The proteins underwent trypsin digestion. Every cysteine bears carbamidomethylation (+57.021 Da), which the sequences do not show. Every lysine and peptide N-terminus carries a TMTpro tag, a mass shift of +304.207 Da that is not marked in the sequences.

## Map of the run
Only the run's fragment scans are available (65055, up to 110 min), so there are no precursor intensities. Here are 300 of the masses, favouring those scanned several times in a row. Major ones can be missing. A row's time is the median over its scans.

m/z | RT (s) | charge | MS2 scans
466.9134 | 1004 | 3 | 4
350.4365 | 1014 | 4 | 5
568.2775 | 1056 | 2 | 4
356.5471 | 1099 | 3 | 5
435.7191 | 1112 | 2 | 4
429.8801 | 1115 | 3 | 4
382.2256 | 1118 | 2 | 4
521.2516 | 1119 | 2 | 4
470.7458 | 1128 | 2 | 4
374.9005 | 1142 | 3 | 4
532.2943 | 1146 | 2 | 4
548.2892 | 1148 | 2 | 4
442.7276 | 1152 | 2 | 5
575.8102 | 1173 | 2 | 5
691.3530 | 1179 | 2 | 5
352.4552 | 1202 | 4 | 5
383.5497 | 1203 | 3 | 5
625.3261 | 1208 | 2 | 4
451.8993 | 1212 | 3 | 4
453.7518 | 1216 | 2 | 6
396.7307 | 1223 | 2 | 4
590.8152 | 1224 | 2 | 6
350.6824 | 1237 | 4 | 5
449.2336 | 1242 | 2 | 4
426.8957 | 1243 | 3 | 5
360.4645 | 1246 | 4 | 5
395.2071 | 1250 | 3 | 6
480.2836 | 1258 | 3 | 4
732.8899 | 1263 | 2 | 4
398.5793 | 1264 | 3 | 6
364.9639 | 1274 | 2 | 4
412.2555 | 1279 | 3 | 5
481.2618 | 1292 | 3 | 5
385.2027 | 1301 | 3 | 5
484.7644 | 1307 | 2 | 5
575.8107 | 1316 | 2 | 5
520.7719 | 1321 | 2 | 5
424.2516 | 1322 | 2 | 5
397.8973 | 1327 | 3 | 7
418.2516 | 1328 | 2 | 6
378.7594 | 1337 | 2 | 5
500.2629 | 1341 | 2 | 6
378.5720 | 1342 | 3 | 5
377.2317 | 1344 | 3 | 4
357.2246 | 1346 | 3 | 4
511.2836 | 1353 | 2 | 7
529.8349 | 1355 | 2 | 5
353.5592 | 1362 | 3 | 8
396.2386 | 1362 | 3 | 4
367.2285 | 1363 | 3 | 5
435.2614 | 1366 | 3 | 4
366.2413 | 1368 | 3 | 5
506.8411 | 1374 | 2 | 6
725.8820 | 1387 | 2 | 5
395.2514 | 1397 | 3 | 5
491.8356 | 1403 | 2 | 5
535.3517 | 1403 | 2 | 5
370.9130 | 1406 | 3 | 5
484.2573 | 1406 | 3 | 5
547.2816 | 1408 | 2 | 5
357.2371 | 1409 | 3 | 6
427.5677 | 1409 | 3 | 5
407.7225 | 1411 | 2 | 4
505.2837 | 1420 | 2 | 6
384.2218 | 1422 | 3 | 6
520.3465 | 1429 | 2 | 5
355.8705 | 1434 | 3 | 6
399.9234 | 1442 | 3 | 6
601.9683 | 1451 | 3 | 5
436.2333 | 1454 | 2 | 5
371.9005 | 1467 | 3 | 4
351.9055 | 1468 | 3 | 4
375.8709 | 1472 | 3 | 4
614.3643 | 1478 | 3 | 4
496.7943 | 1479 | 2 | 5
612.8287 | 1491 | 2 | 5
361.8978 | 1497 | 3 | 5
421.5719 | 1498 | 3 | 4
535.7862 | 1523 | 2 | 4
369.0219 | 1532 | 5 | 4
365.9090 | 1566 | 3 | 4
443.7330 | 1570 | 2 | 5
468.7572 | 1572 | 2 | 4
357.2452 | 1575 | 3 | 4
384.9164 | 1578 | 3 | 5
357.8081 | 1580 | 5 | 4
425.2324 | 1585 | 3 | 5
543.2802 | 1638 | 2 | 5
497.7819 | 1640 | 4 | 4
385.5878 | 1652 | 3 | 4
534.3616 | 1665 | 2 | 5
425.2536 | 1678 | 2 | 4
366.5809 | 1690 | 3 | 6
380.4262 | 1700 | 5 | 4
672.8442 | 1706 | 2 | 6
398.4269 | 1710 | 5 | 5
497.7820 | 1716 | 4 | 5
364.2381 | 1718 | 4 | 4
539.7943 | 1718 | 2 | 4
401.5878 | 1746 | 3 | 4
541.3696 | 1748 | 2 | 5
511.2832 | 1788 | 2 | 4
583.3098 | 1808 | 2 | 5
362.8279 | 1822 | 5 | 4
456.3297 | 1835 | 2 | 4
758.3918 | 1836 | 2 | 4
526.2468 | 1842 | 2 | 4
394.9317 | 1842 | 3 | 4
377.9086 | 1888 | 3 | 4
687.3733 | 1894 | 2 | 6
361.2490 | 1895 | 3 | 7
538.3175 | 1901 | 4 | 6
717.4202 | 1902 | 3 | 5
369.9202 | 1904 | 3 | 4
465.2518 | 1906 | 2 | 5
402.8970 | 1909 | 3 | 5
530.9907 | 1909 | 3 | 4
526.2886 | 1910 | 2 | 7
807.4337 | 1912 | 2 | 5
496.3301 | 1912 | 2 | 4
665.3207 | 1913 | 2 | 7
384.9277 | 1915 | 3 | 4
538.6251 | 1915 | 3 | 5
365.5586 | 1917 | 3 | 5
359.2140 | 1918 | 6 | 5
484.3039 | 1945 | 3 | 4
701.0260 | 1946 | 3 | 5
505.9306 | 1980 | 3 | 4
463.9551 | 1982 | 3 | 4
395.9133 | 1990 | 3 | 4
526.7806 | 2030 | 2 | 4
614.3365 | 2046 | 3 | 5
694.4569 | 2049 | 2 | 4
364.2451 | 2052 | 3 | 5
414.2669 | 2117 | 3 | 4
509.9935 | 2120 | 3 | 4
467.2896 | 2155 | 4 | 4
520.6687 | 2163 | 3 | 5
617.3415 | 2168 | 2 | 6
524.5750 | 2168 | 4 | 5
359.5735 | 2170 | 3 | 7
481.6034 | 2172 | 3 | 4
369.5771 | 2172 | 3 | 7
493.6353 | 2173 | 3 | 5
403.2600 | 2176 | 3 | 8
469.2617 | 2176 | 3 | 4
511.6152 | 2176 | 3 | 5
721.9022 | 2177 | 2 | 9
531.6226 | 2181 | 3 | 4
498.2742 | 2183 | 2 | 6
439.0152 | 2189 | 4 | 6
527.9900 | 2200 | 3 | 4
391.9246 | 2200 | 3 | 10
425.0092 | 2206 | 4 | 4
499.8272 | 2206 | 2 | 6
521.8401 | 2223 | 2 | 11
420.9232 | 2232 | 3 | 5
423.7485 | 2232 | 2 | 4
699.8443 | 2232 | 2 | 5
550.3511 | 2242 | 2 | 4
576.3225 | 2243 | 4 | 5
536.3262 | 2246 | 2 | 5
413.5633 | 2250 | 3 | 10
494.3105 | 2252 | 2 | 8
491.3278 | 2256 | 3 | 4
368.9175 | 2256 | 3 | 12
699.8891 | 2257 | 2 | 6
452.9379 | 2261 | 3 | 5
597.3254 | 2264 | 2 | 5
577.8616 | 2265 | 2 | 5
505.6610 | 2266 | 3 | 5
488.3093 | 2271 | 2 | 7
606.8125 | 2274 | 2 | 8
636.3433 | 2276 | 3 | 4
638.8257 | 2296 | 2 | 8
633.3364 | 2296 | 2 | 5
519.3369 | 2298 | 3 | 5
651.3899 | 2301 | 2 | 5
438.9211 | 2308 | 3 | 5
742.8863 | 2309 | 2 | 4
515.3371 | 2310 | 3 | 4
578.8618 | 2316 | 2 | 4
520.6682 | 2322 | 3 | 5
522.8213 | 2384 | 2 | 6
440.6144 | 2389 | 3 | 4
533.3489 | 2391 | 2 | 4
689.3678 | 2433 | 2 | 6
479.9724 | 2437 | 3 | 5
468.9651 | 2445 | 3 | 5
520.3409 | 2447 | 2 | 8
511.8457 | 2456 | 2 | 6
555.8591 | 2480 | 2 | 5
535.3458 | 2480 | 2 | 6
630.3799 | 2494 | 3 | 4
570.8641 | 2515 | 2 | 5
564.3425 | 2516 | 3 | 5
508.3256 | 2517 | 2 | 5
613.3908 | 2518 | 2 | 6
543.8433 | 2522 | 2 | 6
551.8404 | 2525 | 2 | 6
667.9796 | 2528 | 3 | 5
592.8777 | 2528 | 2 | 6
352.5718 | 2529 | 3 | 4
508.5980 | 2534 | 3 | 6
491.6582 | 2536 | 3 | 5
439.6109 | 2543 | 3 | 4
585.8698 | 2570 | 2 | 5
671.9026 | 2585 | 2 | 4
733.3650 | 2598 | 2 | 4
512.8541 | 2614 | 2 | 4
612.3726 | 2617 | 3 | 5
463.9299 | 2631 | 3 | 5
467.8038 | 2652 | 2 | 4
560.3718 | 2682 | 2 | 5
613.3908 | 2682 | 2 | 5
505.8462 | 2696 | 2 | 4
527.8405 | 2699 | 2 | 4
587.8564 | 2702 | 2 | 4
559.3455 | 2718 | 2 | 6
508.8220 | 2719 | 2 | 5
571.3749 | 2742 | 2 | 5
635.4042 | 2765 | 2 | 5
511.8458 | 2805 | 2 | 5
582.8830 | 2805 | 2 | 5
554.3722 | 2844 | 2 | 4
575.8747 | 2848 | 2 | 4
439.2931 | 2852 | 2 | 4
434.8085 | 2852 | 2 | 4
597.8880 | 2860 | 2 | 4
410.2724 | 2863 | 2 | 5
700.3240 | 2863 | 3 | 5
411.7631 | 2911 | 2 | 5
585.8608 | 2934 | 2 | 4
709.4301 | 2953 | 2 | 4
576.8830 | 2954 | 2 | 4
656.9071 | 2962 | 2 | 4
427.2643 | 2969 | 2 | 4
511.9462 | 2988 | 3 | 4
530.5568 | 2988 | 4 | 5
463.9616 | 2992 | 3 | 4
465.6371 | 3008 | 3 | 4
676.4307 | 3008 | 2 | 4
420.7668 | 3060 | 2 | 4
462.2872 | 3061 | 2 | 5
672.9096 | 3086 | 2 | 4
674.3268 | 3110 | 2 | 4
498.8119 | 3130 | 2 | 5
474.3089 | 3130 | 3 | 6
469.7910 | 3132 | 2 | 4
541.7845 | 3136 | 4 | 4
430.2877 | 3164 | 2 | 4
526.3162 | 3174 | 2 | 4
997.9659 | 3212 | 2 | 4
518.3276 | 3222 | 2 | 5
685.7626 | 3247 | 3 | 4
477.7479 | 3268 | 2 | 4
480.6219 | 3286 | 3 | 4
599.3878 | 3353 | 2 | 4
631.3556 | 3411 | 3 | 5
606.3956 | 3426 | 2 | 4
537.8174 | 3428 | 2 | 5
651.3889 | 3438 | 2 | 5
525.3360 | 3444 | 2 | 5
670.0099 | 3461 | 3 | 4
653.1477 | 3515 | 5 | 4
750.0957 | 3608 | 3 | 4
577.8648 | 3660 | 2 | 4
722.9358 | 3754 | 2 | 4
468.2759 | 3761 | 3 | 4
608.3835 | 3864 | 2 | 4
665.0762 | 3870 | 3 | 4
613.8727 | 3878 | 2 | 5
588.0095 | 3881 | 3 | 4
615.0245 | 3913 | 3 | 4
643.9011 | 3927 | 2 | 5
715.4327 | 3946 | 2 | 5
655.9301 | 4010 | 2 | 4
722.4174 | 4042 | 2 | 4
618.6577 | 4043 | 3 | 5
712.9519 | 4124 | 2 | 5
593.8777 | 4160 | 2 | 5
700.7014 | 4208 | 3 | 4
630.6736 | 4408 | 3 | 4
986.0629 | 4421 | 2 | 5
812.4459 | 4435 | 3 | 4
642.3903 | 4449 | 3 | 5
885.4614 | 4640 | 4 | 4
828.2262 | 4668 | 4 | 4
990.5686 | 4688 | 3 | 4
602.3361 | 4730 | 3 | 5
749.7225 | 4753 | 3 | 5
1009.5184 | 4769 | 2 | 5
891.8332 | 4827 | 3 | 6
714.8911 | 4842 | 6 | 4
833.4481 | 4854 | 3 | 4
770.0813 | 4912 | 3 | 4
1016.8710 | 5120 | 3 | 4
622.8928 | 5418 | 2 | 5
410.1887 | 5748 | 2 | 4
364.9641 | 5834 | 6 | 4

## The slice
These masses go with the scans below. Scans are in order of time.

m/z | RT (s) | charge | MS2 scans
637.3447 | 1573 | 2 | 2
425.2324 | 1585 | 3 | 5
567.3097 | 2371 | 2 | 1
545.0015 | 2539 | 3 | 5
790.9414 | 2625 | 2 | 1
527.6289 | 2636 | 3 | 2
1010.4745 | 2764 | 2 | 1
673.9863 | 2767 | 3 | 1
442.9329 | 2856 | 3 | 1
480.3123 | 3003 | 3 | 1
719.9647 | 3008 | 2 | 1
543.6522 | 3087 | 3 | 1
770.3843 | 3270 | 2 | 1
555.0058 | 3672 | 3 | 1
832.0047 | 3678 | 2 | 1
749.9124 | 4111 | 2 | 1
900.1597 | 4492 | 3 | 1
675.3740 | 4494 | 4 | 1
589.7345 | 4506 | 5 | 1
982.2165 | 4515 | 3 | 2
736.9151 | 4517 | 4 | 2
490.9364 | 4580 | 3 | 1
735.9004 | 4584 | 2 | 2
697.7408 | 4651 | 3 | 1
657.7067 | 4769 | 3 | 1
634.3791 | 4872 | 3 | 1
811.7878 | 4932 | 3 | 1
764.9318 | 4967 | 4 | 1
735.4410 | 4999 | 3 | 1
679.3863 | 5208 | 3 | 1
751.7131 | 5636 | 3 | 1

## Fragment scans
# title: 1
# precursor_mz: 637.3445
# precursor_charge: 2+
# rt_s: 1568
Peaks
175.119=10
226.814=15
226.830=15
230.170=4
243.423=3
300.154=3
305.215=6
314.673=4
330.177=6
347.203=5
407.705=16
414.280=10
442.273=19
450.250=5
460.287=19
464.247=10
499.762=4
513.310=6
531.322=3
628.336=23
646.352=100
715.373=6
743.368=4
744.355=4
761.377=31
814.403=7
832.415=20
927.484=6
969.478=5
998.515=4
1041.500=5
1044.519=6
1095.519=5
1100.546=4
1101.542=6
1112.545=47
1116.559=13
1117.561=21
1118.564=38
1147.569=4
Peak identities: y1 = 175.119; int(GEI) = 300.154; intact tag = 305.215; y6-H2O(2+) = 314.673; y3-NH3 = 330.177; y3 = 347.203; b5(2+) = 407.705; a1 = 414.280; b1 = 442.273; y4 = 460.287; b6(2+) = 464.247; b7(2+) = 499.762; b2 = 513.310; b3 = 628.336; y6 = 646.352; y7-H2O = 743.368; y7-NH3 = 744.355; y7 = 761.377; b5 = 814.403; y8 = 832.415; b6 = 927.484; b7 = 998.515
Likeliest peptide: HAN(+0.98)GEIATR (0.99)

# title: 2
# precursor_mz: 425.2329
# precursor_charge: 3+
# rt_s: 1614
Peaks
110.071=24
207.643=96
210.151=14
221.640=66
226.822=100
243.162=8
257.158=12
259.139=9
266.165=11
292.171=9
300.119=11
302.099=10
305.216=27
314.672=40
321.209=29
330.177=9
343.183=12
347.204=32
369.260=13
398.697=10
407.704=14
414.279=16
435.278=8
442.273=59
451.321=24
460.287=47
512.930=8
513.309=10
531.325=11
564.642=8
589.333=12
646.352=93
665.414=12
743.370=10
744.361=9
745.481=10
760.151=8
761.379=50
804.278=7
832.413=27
Same neutral mass as scan 1, in a different charge state. Shared peaks include that scan's b1, b2, b5(2+), y3, y4, y6, y7 and y8.
Peak identities: Imm-H = 110.071; b1(2+) = 221.640; b2(2+) = 257.158; y2-NH3 = 259.139; int(N(+0.98)GE) = 302.099; intact tag = 305.216; b3(2+) = 314.672; y3-NH3 = 330.177; b4(2+) = 343.183; y3 = 347.204; b5-H2O(2+) = 398.697; b5(2+) = 407.704; a1 = 414.279; b1 = 442.273; y4 = 460.287; b2 = 513.309; y5 = 589.333; y6 = 646.352; y7-H2O = 743.370; y7 = 761.379; y8 = 832.413
Likeliest peptide: HAN(+0.98)GEIATR (0.99)

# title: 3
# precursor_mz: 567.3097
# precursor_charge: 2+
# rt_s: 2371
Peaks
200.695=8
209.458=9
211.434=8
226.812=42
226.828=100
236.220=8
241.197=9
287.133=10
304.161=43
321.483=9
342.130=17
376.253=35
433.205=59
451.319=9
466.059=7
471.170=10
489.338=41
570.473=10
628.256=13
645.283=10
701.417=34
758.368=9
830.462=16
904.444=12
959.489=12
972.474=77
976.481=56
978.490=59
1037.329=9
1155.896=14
Peak identities: y2-NH3 = 287.133; y2 = 304.161; int(PDE) = 342.130; b1 = 376.253; y3 = 433.205; int(PDEE) = 471.170; b2 = 489.338; y5-NH3 = 628.256; y5 = 645.283; b4 = 701.417; y6 = 758.368; b5 = 830.462; b6 = 959.489
Likeliest peptide: ALPDEER (0.99)

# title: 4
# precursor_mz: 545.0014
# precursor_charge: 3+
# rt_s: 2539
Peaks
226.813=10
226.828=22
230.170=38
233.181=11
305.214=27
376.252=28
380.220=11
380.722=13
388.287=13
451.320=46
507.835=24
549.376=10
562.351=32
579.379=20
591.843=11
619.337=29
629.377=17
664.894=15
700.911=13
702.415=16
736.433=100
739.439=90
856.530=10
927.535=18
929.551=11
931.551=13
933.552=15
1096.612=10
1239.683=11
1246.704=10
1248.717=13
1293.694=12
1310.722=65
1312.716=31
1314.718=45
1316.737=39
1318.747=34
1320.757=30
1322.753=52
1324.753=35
Peak identities: intact tag = 305.214; b1 = 376.252; y1 = 451.320; y3(2+) = 507.835; b6(2+) = 591.843; b4 = 619.337; y6(2+) = 629.377
Likeliest peptide: AGADMKK (0.35)

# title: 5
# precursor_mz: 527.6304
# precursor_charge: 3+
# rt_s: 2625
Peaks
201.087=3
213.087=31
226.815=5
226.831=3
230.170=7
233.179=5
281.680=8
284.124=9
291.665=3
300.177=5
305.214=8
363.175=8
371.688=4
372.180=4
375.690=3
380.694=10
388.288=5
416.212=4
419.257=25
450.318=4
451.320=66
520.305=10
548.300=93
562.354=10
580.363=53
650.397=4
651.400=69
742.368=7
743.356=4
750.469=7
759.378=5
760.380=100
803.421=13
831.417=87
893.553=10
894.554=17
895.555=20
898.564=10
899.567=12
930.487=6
Peak identities: int(AE) = 201.087; int(PD) = 213.087; y2-H2O(2+) = 281.680; int(PDA) = 284.124; intact tag = 305.214; b1 = 419.257; y1 = 451.320; a2 = 520.305; b2 = 548.300; y2-H2O = 562.354; y2 = 580.363; y3 = 651.400; b4-H2O = 742.368; b4-NH3 = 743.356; y4 = 750.469; b4 = 760.380; a5 = 803.421; b5 = 831.417; b6 = 930.487
Likeliest peptide: NEPDAVAEK (0.99)

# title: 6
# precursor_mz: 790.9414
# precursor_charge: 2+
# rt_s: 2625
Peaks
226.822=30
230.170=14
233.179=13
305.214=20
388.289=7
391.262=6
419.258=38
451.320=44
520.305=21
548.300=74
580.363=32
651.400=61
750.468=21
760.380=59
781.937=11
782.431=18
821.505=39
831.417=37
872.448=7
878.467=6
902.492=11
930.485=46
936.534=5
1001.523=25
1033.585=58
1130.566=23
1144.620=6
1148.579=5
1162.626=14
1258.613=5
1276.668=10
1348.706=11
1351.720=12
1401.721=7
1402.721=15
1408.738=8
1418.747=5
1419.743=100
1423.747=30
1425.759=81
The same neutral mass as scan 5, in a different charge state and at about the same time. Shared peaks include scan 5's b2, b4, b5, b6, y1, y2, y3 and y4.
Peak identities: intact tag = 305.214; a1 = 391.262; b1 = 419.258; y1 = 451.320; a2 = 520.305; b2 = 548.300; y2 = 580.363; y3 = 651.400; y4 = 750.468; b4 = 760.380; prec-H2O(2+) = 781.937; prec-NH3(2+) = 782.431; y5 = 821.505; b5 = 831.417; a6 = 902.492; b6 = 930.485; y6 = 936.534; b7 = 1001.523; y7 = 1033.585; b8 = 1130.566; y8-H2O = 1144.620; y8 = 1162.626
Likeliest peptide: NEPDAVAEK (0.99)

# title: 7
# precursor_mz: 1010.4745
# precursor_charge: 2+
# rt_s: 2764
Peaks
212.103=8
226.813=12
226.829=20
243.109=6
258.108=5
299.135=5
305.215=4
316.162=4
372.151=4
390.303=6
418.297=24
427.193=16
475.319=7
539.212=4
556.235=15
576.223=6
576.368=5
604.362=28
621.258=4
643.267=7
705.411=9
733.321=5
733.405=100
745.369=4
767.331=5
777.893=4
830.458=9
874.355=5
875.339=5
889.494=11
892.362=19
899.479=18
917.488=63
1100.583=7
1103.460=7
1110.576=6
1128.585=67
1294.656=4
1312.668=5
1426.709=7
Peak identities: int(PN) = 212.103; int(NQ) = 243.109; int(QE) = 258.108; int(SPN) = 299.135; intact tag = 305.215; int(NQE) = 372.151; a1 = 390.303; b1 = 418.297; int(PSNQ) = 427.193; b2 = 475.319; int(PSNQE) = 556.235; y6-H2O = 576.223; a3 = 576.368; b3 = 604.362; int(PSNQES) = 643.267; a4 = 705.411; b4 = 733.405; b5 = 830.458; y9-H2O = 874.355; y9-NH3 = 875.339; a6 = 889.494; y9 = 892.362; b6-H2O = 899.479; b6 = 917.488; a8 = 1100.583; y11 = 1103.460; b8-H2O = 1110.576; b8 = 1128.585; b10-H2O = 1294.656; b10 = 1312.668; b11 = 1426.709
Likeliest peptide: LGEEPSPNPSNQESSGS (0.99)

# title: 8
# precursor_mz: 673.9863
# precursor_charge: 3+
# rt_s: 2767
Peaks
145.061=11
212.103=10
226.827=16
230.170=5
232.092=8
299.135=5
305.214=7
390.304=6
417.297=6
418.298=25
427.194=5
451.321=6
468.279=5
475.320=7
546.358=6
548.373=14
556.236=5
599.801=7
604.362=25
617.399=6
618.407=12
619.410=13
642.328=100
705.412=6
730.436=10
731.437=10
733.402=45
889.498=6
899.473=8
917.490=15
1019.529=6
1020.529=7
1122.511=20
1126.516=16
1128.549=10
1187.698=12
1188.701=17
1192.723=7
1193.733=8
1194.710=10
Same neutral mass as scan 7, at another charge and at about the same time. Shared peaks include that scan's b1, b2, b3, b4 and b6.
Peak identities: y2-H2O = 145.061; y3-H2O = 232.092; int(SPN) = 299.135; intact tag = 305.214; a1 = 390.304; b1 = 418.298; int(PSNQ) = 427.194; b2 = 475.320; int(PSNQE) = 556.236; b3 = 604.362; a4 = 705.412; b4 = 733.402; a6 = 889.498; b6-H2O = 899.473; b6 = 917.490
Likeliest peptide: LGEEPSPNPSNQESSGS (0.90)

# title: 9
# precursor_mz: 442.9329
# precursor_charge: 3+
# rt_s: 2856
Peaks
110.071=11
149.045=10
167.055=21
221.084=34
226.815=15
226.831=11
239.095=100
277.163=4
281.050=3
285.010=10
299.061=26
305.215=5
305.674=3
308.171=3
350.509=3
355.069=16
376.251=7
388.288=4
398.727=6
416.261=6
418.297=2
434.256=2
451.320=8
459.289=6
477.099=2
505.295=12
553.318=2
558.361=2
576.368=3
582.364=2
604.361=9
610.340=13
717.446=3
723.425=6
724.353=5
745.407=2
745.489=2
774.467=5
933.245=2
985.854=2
Peak identities: Imm-H = 110.071; y4(2+) = 277.163; intact tag = 305.215; y5(2+) = 305.674; int(LGH) = 308.171; b1 = 376.251; y3 = 416.261; b2 = 505.295; y4 = 553.318; a3 = 576.368; b3 = 604.361; y5 = 610.340; b4 = 717.446; y6 = 723.425; b5 = 774.467
Likeliest peptide: AT(+27.99)VLGHIQR (0.90)

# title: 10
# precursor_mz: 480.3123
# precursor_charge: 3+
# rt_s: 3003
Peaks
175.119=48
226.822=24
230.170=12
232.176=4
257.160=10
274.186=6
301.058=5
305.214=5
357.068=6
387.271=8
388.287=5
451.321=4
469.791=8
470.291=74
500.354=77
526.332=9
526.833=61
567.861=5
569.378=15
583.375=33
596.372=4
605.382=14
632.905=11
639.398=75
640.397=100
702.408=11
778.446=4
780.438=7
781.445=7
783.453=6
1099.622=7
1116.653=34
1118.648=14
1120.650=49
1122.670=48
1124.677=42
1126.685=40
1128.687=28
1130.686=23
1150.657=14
Peak identities: y1 = 175.119; y2-NH3 = 257.160; y2 = 274.186; intact tag = 305.214; y3 = 387.271; b3(2+) = 470.291; y4 = 500.354; b4(2+) = 526.833; b5(2+) = 583.375; b6(2+) = 632.905; y6 = 702.408
Likeliest peptide: KSDLIVR (0.50); or KSDLLVR (0.25); or KSDILVR (0.25)

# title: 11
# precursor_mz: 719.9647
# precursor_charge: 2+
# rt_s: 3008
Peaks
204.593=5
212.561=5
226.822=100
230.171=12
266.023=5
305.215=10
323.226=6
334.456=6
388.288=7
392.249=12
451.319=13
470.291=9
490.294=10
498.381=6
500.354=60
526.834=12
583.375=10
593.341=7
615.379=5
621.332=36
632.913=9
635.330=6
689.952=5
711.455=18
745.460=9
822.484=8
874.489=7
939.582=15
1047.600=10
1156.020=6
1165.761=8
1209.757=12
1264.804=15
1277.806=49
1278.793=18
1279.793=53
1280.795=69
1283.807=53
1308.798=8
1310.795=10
Peak identities: intact tag = 305.215; y4 = 500.354; b4(2+) = 526.834; b5(2+) = 583.375; y5 = 615.379; b6(2+) = 632.913; prec-NH3(2+) = 711.455; b3 = 939.582; b5 = 1165.761; b6 = 1264.804
Likeliest peptide: KSDLIVR (0.45); or KSDLLVR (0.25); or KSDILVR (0.25)

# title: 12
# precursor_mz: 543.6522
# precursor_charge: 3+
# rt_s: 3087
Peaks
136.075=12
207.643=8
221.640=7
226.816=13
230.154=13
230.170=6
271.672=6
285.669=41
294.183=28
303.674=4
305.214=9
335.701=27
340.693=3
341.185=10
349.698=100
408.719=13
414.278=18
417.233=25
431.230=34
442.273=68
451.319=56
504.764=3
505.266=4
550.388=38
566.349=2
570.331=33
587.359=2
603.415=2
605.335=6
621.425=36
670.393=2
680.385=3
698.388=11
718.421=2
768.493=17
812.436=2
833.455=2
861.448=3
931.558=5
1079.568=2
Peak identities: Imm-Y = 136.075; b1(2+) = 221.640; b2(2+) = 285.669; intact tag = 305.214; b3-H2O(2+) = 340.693; b3-NH3(2+) = 341.185; b3(2+) = 349.698; a1 = 414.278; b4(2+) = 431.230; b1 = 442.273; y1 = 451.319; b5(2+) = 504.764; b5(2+) isotope = 505.266; y2 = 550.388; b2 = 570.331; y3-H2O = 603.415; y3 = 621.425; a3 = 670.393; b3-H2O = 680.385; b3 = 698.388; y4 = 768.493; a4 = 833.455; b4 = 861.448; y5 = 931.558; b6 = 1079.568
Likeliest peptide: HQQYFAVK (0.99)

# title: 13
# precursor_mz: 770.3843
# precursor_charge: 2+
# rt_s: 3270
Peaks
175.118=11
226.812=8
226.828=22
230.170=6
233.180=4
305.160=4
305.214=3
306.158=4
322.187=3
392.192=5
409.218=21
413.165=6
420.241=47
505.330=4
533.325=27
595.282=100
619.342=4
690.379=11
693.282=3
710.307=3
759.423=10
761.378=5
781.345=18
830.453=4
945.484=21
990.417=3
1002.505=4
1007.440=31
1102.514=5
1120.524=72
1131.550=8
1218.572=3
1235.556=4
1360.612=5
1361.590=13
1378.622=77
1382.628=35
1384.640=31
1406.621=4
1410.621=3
Peak identities: y1 = 175.118; y2-NH3 = 305.160; intact tag = 305.214; y2 = 322.187; y3-NH3 = 392.192; y3 = 409.218; int(PEAD) = 413.165; b1 = 420.241; a2 = 505.330; b2 = 533.325; y5 = 595.282; y6-NH3 = 693.282; y6 = 710.307; b4 = 759.423; prec-H2O(2+) = 761.378; y7 = 781.345; b5 = 830.453; b6 = 945.484; y9-NH3 = 990.417; b7 = 1002.505; y9 = 1007.440; y10-H2O = 1102.514; y10 = 1120.524; b8 = 1131.550; b9 = 1218.572
Likeliest peptide: DLPEADGESFR (0.99)

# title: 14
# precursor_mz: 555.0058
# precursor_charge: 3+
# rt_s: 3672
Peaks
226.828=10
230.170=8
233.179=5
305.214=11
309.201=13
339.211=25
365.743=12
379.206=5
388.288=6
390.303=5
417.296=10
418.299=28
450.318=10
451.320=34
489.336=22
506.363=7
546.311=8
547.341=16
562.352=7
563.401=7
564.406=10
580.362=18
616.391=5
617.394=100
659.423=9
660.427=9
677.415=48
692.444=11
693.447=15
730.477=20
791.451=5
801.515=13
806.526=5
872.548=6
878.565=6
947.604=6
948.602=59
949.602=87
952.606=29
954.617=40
Peak identities: intact tag = 305.214; y3(2+) = 339.211; a1 = 390.303; b1 = 418.299; y1 = 451.320; b2 = 489.336; y2-H2O = 562.352; y2 = 580.362; b3 = 617.394; y3 = 677.415; b4 = 730.477; y4 = 791.451; b5 = 801.515; b6 = 872.548
Likeliest peptide: LAQIAANPEK (0.99)

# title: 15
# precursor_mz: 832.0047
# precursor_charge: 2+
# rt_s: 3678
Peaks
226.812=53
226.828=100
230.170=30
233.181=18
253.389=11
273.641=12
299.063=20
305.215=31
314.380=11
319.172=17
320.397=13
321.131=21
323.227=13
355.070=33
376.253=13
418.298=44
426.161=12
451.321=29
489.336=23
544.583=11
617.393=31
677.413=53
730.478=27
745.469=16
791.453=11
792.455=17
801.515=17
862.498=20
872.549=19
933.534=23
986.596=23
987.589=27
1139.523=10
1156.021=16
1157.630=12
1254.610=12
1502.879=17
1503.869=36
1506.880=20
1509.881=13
The same neutral mass as scan 14, in a different charge state and at about the same time. Recurring here: scan 14's b2, b3, b4, b5, b6, y1, y3 and y4.
Peak identities: intact tag = 305.215; b1 = 418.298; y1 = 451.321; b2 = 489.336; b3 = 617.393; y3 = 677.413; b4 = 730.478; y4 = 791.453; b5 = 801.515; y5 = 862.498; b6 = 872.549; y6 = 933.534; b7 = 986.596
Likeliest peptide: LAQIAANPEK (0.99)

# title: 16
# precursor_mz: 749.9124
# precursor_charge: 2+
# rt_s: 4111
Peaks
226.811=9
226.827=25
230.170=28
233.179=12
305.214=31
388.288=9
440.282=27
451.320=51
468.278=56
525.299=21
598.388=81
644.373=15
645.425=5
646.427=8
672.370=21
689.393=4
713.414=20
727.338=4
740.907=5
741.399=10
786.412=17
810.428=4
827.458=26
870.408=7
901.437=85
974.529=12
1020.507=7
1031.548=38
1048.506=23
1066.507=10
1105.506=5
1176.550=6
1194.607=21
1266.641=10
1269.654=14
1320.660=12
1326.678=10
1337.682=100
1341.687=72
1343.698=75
Peak identities: intact tag = 305.214; a1 = 440.282; y1 = 451.320; b1 = 468.278; b2 = 525.299; y2 = 598.388; a3 = 644.373; b3 = 672.370; y3 = 713.414; prec-H2O(2+) = 740.907; prec-NH3(2+) = 741.399; b4 = 786.412; y4-NH3 = 810.428; y4 = 827.458; b5 = 901.437; y5 = 974.529; a6 = 1020.507; y6 = 1031.548; b6 = 1048.506
Likeliest peptide: YGFNDFK (0.99)

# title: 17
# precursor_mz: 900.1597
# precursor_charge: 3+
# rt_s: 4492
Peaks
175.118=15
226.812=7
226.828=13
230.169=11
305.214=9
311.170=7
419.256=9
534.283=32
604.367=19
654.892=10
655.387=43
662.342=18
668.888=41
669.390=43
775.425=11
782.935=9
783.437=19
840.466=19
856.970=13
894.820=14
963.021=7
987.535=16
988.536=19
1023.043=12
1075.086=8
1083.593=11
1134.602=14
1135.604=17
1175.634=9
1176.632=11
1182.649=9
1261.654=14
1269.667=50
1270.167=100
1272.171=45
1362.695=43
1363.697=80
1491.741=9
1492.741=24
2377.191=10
Peak identities: y1 = 175.118; intact tag = 305.214; int(PVN) = 311.170; b1 = 419.256; b2 = 534.283; b5(2+) = 604.367; y6 = 655.387; b3 = 662.342; b6(2+) = 668.888; b6(2+) isotope = 669.390; b4 = 775.425; b8(2+) = 782.935; y8 = 840.466; y9 = 987.535; y9 isotope = 988.536; y10 = 1134.602; y10 isotope = 1135.604; y12 = 1362.695; y13 = 1491.741
Likeliest peptide: NDQLKEPMFFGQPVNVAR (0.99)

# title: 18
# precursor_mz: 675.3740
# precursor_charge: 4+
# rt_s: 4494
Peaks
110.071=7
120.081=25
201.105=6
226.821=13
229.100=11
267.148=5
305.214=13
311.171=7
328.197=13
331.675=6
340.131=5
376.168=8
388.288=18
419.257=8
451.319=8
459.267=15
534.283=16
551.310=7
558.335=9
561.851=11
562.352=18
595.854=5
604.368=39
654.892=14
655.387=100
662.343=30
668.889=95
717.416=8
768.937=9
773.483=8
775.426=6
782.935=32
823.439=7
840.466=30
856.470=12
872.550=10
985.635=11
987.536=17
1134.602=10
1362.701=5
The same neutral mass as scan 17, at another charge and at about the same time. The peaks in common include that scan's b5(2+), b6(2+), b8(2+), y6, y8, y9, y10 and y12.
Peak identities: Imm-F = 120.081; int(PM-CO) = 201.105; int(PM) = 229.100; intact tag = 305.214; int(PVN) = 311.171; y6(2+) = 328.197; int(PMF) = 376.168; b1 = 419.257; y4 = 459.267; b2 = 534.283; y5 = 558.335; int(KE) = 562.352; b5-NH3(2+) = 595.854; b5(2+) = 604.368; y6 = 655.387; b3 = 662.343; b6(2+) = 668.889; b7(2+) = 717.416; b4 = 775.426; b8(2+) = 782.935; y8-NH3 = 823.439; y8 = 840.466; b9(2+) = 856.470; y9 = 987.536; y10 = 1134.602; y12 = 1362.701
Likeliest peptide: NDQLKEPMFFGQPVNVAR (0.99)

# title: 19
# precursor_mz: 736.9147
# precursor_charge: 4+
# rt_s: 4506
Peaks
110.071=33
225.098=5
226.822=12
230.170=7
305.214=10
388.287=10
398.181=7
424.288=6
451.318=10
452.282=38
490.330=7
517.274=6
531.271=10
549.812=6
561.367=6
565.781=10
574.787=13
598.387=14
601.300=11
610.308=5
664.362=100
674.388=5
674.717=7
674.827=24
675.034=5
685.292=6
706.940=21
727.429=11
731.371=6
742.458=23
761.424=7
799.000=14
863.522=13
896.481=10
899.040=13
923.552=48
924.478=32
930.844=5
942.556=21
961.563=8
Peak identities: Imm-H = 110.071; int(HS) = 225.098; intact tag = 305.214; int(PYH) = 398.181; a1 = 424.288; y1 = 451.318; b1 = 452.282; int(GK) = 490.330; b6(2+) = 531.271; int(AGK) = 561.367; b7-H2O(2+) = 565.781; b7(2+) = 574.787; y2 = 598.387; b8-H2O(2+) = 601.300; b8(2+) = 610.308; b3 = 664.362; y13(3+) = 674.388; y13(3+) isotope = 674.717; b9(2+) = 674.827; int(PYHSAE) = 685.292; y7(2+) = 706.940; y3 = 727.429; b10(2+) = 731.371; y8(2+) = 742.458; y9(2+) = 799.000; y10(2+) = 863.522; a5 = 896.481; y11(2+) = 899.040; y5 = 923.552; b5 = 924.478; y12(2+) = 942.556
Likeliest peptide: FPDPYHSAELAGKPVEFK (0.99)

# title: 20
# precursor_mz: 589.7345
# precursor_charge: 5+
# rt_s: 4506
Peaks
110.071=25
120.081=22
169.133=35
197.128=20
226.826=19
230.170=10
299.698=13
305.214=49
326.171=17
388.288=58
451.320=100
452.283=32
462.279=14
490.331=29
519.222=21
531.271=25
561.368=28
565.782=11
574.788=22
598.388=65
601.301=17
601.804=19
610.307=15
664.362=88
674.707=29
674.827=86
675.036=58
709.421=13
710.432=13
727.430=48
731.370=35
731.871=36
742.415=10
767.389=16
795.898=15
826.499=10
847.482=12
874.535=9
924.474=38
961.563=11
Same neutral mass as scan 19, at another charge and at about the same time. Recurring here: that scan's b6(2+), b7(2+), b8(2+), b9(2+), b10(2+), y1, y2 and y3.
Peak identities: Imm-H = 110.071; Imm-F = 120.081; int(PV-CO) = 169.133; int(PV) = 197.128; y2(2+) = 299.698; intact tag = 305.214; int(PVE) = 326.171; y1 = 451.320; b1 = 452.283; y5(2+) = 462.279; int(GK) = 490.331; b6(2+) = 531.271; int(AGK) = 561.368; b7-H2O(2+) = 565.782; b7(2+) = 574.788; y2 = 598.388; b8-H2O(2+) = 601.301; b8-H2O(2+) isotope = 601.804; b8(2+) = 610.307; b3 = 664.362; b13(3+) = 674.707; b9(2+) = 674.827; b13(3+) isotope = 675.036; y3-H2O = 709.421; y3 = 727.430; b10(2+) = 731.370; b10(2+) isotope = 731.871; y4 = 826.499; b5 = 924.474
Likeliest peptide: FPDPYHSAELAGKPVEFK (0.99)

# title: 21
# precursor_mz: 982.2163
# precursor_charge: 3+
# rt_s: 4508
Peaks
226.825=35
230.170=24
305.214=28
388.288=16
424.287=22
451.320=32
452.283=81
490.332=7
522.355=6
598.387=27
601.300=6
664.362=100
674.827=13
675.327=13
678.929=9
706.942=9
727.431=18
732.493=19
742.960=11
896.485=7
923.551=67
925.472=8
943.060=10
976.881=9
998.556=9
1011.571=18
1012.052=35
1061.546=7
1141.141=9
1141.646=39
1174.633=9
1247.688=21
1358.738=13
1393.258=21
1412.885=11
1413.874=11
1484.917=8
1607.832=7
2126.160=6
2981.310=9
The same neutral mass as scan 19, at another charge and at about the same time. Recurring here: that scan's b1, b3, b9(2+), y1, y2, y3, y5 and y7(2+).
Peak identities: intact tag = 305.214; a1 = 424.287; y1 = 451.320; b1 = 452.283; int(GK) = 490.332; y2 = 598.387; b8-H2O(2+) = 601.300; b3 = 664.362; b9(2+) = 674.827; b9(2+) isotope = 675.327; y7(2+) = 706.942; y3 = 727.431; y5 = 923.551; b6 = 1061.546; y15(2+) = 1141.141; y7 = 1412.885
Likeliest peptide: FPDPYHSAELAGKPVEFK (0.99)

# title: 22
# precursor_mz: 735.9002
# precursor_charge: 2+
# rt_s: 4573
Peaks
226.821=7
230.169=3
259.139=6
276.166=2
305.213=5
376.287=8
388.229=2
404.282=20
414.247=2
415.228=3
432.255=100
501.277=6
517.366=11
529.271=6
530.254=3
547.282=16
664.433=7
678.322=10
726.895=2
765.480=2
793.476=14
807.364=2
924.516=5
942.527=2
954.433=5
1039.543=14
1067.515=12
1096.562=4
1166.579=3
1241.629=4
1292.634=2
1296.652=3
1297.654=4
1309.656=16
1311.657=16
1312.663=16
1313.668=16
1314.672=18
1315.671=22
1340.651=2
Peak identities: y2-NH3 = 259.139; y2 = 276.166; intact tag = 305.213; a1 = 376.287; b1 = 404.282; y4-H2O = 414.247; y4-NH3 = 415.228; y4 = 432.255; b2 = 517.366; y5-H2O = 529.271; y5-NH3 = 530.254; y5 = 547.282; b3 = 664.433; y6 = 678.322; prec-H2O(2+) = 726.895; a4 = 765.480; b4 = 793.476; y7 = 807.364; b5 = 924.516; y8 = 954.433; b6 = 1039.543; y9 = 1067.515; b7 = 1096.562
Likeliest peptide: VLFEMN(+0.98)GVTR (0.99)

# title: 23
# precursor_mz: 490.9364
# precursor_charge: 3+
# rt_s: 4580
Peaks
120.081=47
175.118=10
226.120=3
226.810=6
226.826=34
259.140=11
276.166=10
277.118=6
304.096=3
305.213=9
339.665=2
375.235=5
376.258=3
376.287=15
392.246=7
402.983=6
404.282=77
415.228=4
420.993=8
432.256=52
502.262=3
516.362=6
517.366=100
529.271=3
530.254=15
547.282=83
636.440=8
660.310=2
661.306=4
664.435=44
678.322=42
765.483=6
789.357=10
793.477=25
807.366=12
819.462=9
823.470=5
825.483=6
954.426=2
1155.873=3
The same neutral mass as scan 22, in a different charge state and at about the same time. Recurring here: that scan's b3, b4, y2, y4, y5, y6, y7 and y8.
Peak identities: Imm-F = 120.081; y1 = 175.118; y2-NH3 = 259.140; y2 = 276.166; int(FE) = 277.118; int(MN(+0.98)G) = 304.096; intact tag = 305.213; y6(2+) = 339.665; y3 = 375.235; a1 = 376.287; b1 = 404.282; y4-NH3 = 415.228; y4 = 432.256; b2 = 517.366; y5-H2O = 529.271; y5-NH3 = 530.254; y5 = 547.282; a3 = 636.440; y6-H2O = 660.310; b3 = 664.435; y6 = 678.322; a4 = 765.483; y7-H2O = 789.357; b4 = 793.477; y7 = 807.366; y8 = 954.426
Likeliest peptide: VLFEMN(+0.98)GVTR (0.99)

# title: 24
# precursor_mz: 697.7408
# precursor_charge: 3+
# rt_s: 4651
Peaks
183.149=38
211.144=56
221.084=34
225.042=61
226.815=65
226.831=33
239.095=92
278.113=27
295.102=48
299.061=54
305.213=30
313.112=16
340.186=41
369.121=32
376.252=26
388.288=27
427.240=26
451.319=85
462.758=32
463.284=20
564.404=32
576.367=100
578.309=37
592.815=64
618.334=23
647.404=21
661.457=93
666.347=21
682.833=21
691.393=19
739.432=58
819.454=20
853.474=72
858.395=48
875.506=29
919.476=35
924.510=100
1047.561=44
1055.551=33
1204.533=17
Peak identities: intact tag = 305.213; b1 = 376.252; y1 = 451.319; b2 = 463.284; y2 = 564.404; b3 = 578.309; b8(2+) = 592.815; y3 = 661.457; b9(2+) = 666.347; b4 = 691.393; b5 = 819.454; b7 = 1047.561
Likeliest peptide: ASDIQIDHFVPLK (0.99)

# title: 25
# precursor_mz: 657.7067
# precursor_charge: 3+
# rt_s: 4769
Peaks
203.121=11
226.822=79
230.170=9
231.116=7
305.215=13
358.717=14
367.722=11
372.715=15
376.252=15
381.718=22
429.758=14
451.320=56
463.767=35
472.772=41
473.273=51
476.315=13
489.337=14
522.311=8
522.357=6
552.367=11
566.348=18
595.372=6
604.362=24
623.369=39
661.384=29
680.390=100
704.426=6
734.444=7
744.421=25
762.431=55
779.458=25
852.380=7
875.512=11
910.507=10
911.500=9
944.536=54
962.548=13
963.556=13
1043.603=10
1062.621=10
Peak identities: int(VM-CO) = 203.121; int(VM) = 231.116; intact tag = 305.215; b1 = 376.252; y5-NH3(2+) = 381.718; y1 = 451.320; b2 = 489.337; y2 = 566.348; b3 = 604.362; y3 = 623.369; b4 = 661.384; y4 = 680.390; b5-H2O = 744.421; b5 = 762.431; y5 = 779.458; b6 = 875.512; y6 = 910.507; b7-H2O = 944.536; b7 = 962.548; b7 isotope = 963.556; b8-H2O = 1043.603
Likeliest peptide: AIDGTLSVMVGGDK (0.99)

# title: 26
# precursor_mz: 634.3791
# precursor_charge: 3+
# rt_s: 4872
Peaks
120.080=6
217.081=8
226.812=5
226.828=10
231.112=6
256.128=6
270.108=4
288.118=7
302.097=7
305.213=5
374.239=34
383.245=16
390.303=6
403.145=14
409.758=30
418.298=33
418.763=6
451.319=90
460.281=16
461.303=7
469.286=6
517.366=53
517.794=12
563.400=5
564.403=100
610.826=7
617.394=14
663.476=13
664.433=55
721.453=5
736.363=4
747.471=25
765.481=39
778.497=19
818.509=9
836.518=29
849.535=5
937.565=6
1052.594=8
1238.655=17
Peak identities: Imm-F = 120.080; int(TD) = 217.081; int(ATD-H2O) = 270.108; int(ATD) = 288.118; int(DAD) = 302.097; intact tag = 305.213; a1 = 390.303; int(TDAD) = 403.145; b1 = 418.298; y1 = 451.319; b2 = 517.366; y2 = 564.403; y3 = 663.476; b3 = 664.433; b4-H2O = 747.471; b4 = 765.481; y4 = 778.497; b5-H2O = 818.509; b5 = 836.518; y5 = 849.535; b6 = 937.565; b7 = 1052.594; b9 = 1238.655
Likeliest peptide: IVFTATDADVIK (0.99)

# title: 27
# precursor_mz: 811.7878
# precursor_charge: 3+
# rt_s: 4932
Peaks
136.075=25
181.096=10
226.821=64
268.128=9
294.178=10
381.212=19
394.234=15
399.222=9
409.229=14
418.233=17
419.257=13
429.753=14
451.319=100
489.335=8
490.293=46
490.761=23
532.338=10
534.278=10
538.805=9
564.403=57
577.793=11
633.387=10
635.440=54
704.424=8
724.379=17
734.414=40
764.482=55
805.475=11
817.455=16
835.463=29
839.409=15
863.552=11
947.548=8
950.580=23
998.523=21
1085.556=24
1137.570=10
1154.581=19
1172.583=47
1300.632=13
Peak identities: Imm-Y = 136.075; int(SPTL) = 399.222; b1 = 419.257; y1 = 451.319; b2 = 490.293; y7(2+) = 532.338; y2 = 564.403; y3 = 635.440; b4 = 734.414; y4 = 764.482; b5-H2O = 817.455; b5 = 835.463; y5 = 863.552; y6 = 950.580; b6 = 998.523; b7 = 1085.556; b8-H2O = 1154.581; b8 = 1172.583
Likeliest peptide: NAPFTYSSPTLSVEALK (0.99)

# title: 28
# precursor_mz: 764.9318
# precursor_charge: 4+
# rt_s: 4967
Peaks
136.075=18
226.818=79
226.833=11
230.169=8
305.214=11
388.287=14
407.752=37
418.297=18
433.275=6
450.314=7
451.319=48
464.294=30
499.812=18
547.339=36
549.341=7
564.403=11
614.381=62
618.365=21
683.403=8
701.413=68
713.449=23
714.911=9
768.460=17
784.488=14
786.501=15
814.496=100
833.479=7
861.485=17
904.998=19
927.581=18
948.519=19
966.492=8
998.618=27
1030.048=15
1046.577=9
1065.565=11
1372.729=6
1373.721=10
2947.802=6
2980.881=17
Peak identities: Imm-Y = 136.075; intact tag = 305.214; b1 = 418.297; y1 = 451.319; b2 = 547.339; y2 = 614.381; b4-H2O = 683.403; b4 = 701.413; y3 = 713.449; y8(2+) = 768.460; y4 = 784.488; a5 = 786.501; b5 = 814.496; y10(2+) = 861.485; y11(2+) = 904.998; b6 = 927.581; y12(2+) = 948.519; b7 = 998.618; y13(2+) = 1030.048; y6 = 1046.577; y14(2+) = 1065.565
Likeliest peptide: IEPGLLAYSSGEGKDFAVYK (0.99)

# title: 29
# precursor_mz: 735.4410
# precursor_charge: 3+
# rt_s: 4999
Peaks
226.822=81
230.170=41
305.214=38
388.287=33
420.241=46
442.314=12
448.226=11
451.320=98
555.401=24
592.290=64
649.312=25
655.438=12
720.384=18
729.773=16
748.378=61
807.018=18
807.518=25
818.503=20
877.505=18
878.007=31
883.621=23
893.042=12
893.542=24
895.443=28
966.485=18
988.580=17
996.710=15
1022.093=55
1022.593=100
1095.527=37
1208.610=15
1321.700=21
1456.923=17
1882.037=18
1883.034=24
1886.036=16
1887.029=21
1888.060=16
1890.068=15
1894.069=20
Peak identities: intact tag = 305.214; b1 = 420.241; y2(2+) = 442.314; y1 = 451.320; y4(2+) = 555.401; b3 = 592.290; b4 = 649.312; y6(2+) = 655.438; a5 = 720.384; prec-NH3(3+) = 729.773; b5 = 748.378; y9(2+) = 807.018; y9(2+) isotope = 807.518; b11(2+) = 877.505; b11(2+) isotope = 878.007; y2 = 883.621; y11(2+) = 893.042; y11(2+) isotope = 893.542; b6 = 895.443; b7 = 966.485; y3 = 996.710; b8 = 1095.527; b9 = 1208.610; b10 = 1321.700
Likeliest peptide: DGDGVFAELLKK (0.99)

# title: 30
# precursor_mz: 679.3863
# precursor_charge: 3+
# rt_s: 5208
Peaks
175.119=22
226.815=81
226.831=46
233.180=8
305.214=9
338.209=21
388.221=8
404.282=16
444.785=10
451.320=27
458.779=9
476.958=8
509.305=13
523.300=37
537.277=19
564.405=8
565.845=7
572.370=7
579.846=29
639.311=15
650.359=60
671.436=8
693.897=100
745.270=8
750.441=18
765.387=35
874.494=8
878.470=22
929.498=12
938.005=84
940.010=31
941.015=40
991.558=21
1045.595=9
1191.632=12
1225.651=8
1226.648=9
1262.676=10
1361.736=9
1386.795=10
Peak identities: y1 = 175.119; intact tag = 305.214; b3(2+) = 338.209; b1 = 404.282; b6(2+) = 458.779; b7(2+) = 523.300; y4 = 537.277; b8(2+) = 579.846; y5 = 650.359; b10(2+) = 693.897; b11(2+) = 750.441; y6 = 765.387; y7 = 878.470; y8 = 991.558; b7 = 1045.595; y10 = 1191.632; y11 = 1262.676; y12 = 1361.736; b10 = 1386.795
Likeliest peptide: VRDVAAELLDIYAQR (0.99)

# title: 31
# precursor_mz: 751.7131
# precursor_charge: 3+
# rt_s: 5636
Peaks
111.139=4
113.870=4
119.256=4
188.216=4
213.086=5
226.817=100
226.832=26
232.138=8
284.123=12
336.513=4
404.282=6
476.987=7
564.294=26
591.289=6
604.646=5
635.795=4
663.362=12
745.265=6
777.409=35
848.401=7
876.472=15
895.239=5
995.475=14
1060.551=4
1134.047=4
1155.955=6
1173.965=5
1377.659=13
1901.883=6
Peak identities: y2 = 232.138; int(PDA) = 284.123; b3 = 564.294; y5 = 591.289; b4 = 663.362; b5 = 777.409; y7 = 848.401; b6 = 876.472; y8 = 995.475; y12 = 1377.659
Likeliest peptide: GSDVNVPDAVFAWMLDGR (0.90)

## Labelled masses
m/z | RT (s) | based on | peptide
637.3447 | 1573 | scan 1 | HAN(+0.98)GEIATR
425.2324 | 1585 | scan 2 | HAN(+0.98)GEIATR
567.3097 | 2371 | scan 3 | ALPDEER
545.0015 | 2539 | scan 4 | AGADMKK (only a guess)
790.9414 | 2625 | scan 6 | NEPDAVAEK
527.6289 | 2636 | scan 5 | NEPDAVAEK
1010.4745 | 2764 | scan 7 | LGEEPSPNPSNQESSGS
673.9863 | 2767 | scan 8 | LGEEPSPNPSNQESSGS
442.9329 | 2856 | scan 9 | AT(+27.99)VLGHIQR
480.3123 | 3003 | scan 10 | KSDLIVR (I or L uncertain)
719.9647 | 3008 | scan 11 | KSDLIVR (I or L uncertain)
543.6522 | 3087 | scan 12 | HQQYFAVK
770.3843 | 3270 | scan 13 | DLPEADGESFR
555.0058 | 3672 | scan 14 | LAQIAANPEK
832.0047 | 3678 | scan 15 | LAQIAANPEK
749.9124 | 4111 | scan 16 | YGFNDFK
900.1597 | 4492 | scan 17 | NDQLKEPMFFGQPVNVAR
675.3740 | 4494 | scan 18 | NDQLKEPMFFGQPVNVAR
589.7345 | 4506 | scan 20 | FPDPYHSAELAGKPVEFK
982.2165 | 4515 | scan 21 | FPDPYHSAELAGKPVEFK
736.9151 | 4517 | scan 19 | FPDPYHSAELAGKPVEFK
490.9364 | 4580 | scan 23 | VLFEMN(+0.98)GVTR
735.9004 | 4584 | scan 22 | VLFEMN(+0.98)GVTR
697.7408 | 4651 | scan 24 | ASDIQIDHFVPLK
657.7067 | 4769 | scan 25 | AIDGTLSVMVGGDK
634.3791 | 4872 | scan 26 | IVFTATDADVIK
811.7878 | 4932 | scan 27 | NAPFTYSSPTLSVEALK
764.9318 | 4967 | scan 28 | IEPGLLAYSSGEGKDFAVYK
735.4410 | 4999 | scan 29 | DGDGVFAELLKK
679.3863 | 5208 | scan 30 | VRDVAAELLDIYAQR
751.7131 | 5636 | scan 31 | GSDVNVPDAVFAWMLDGR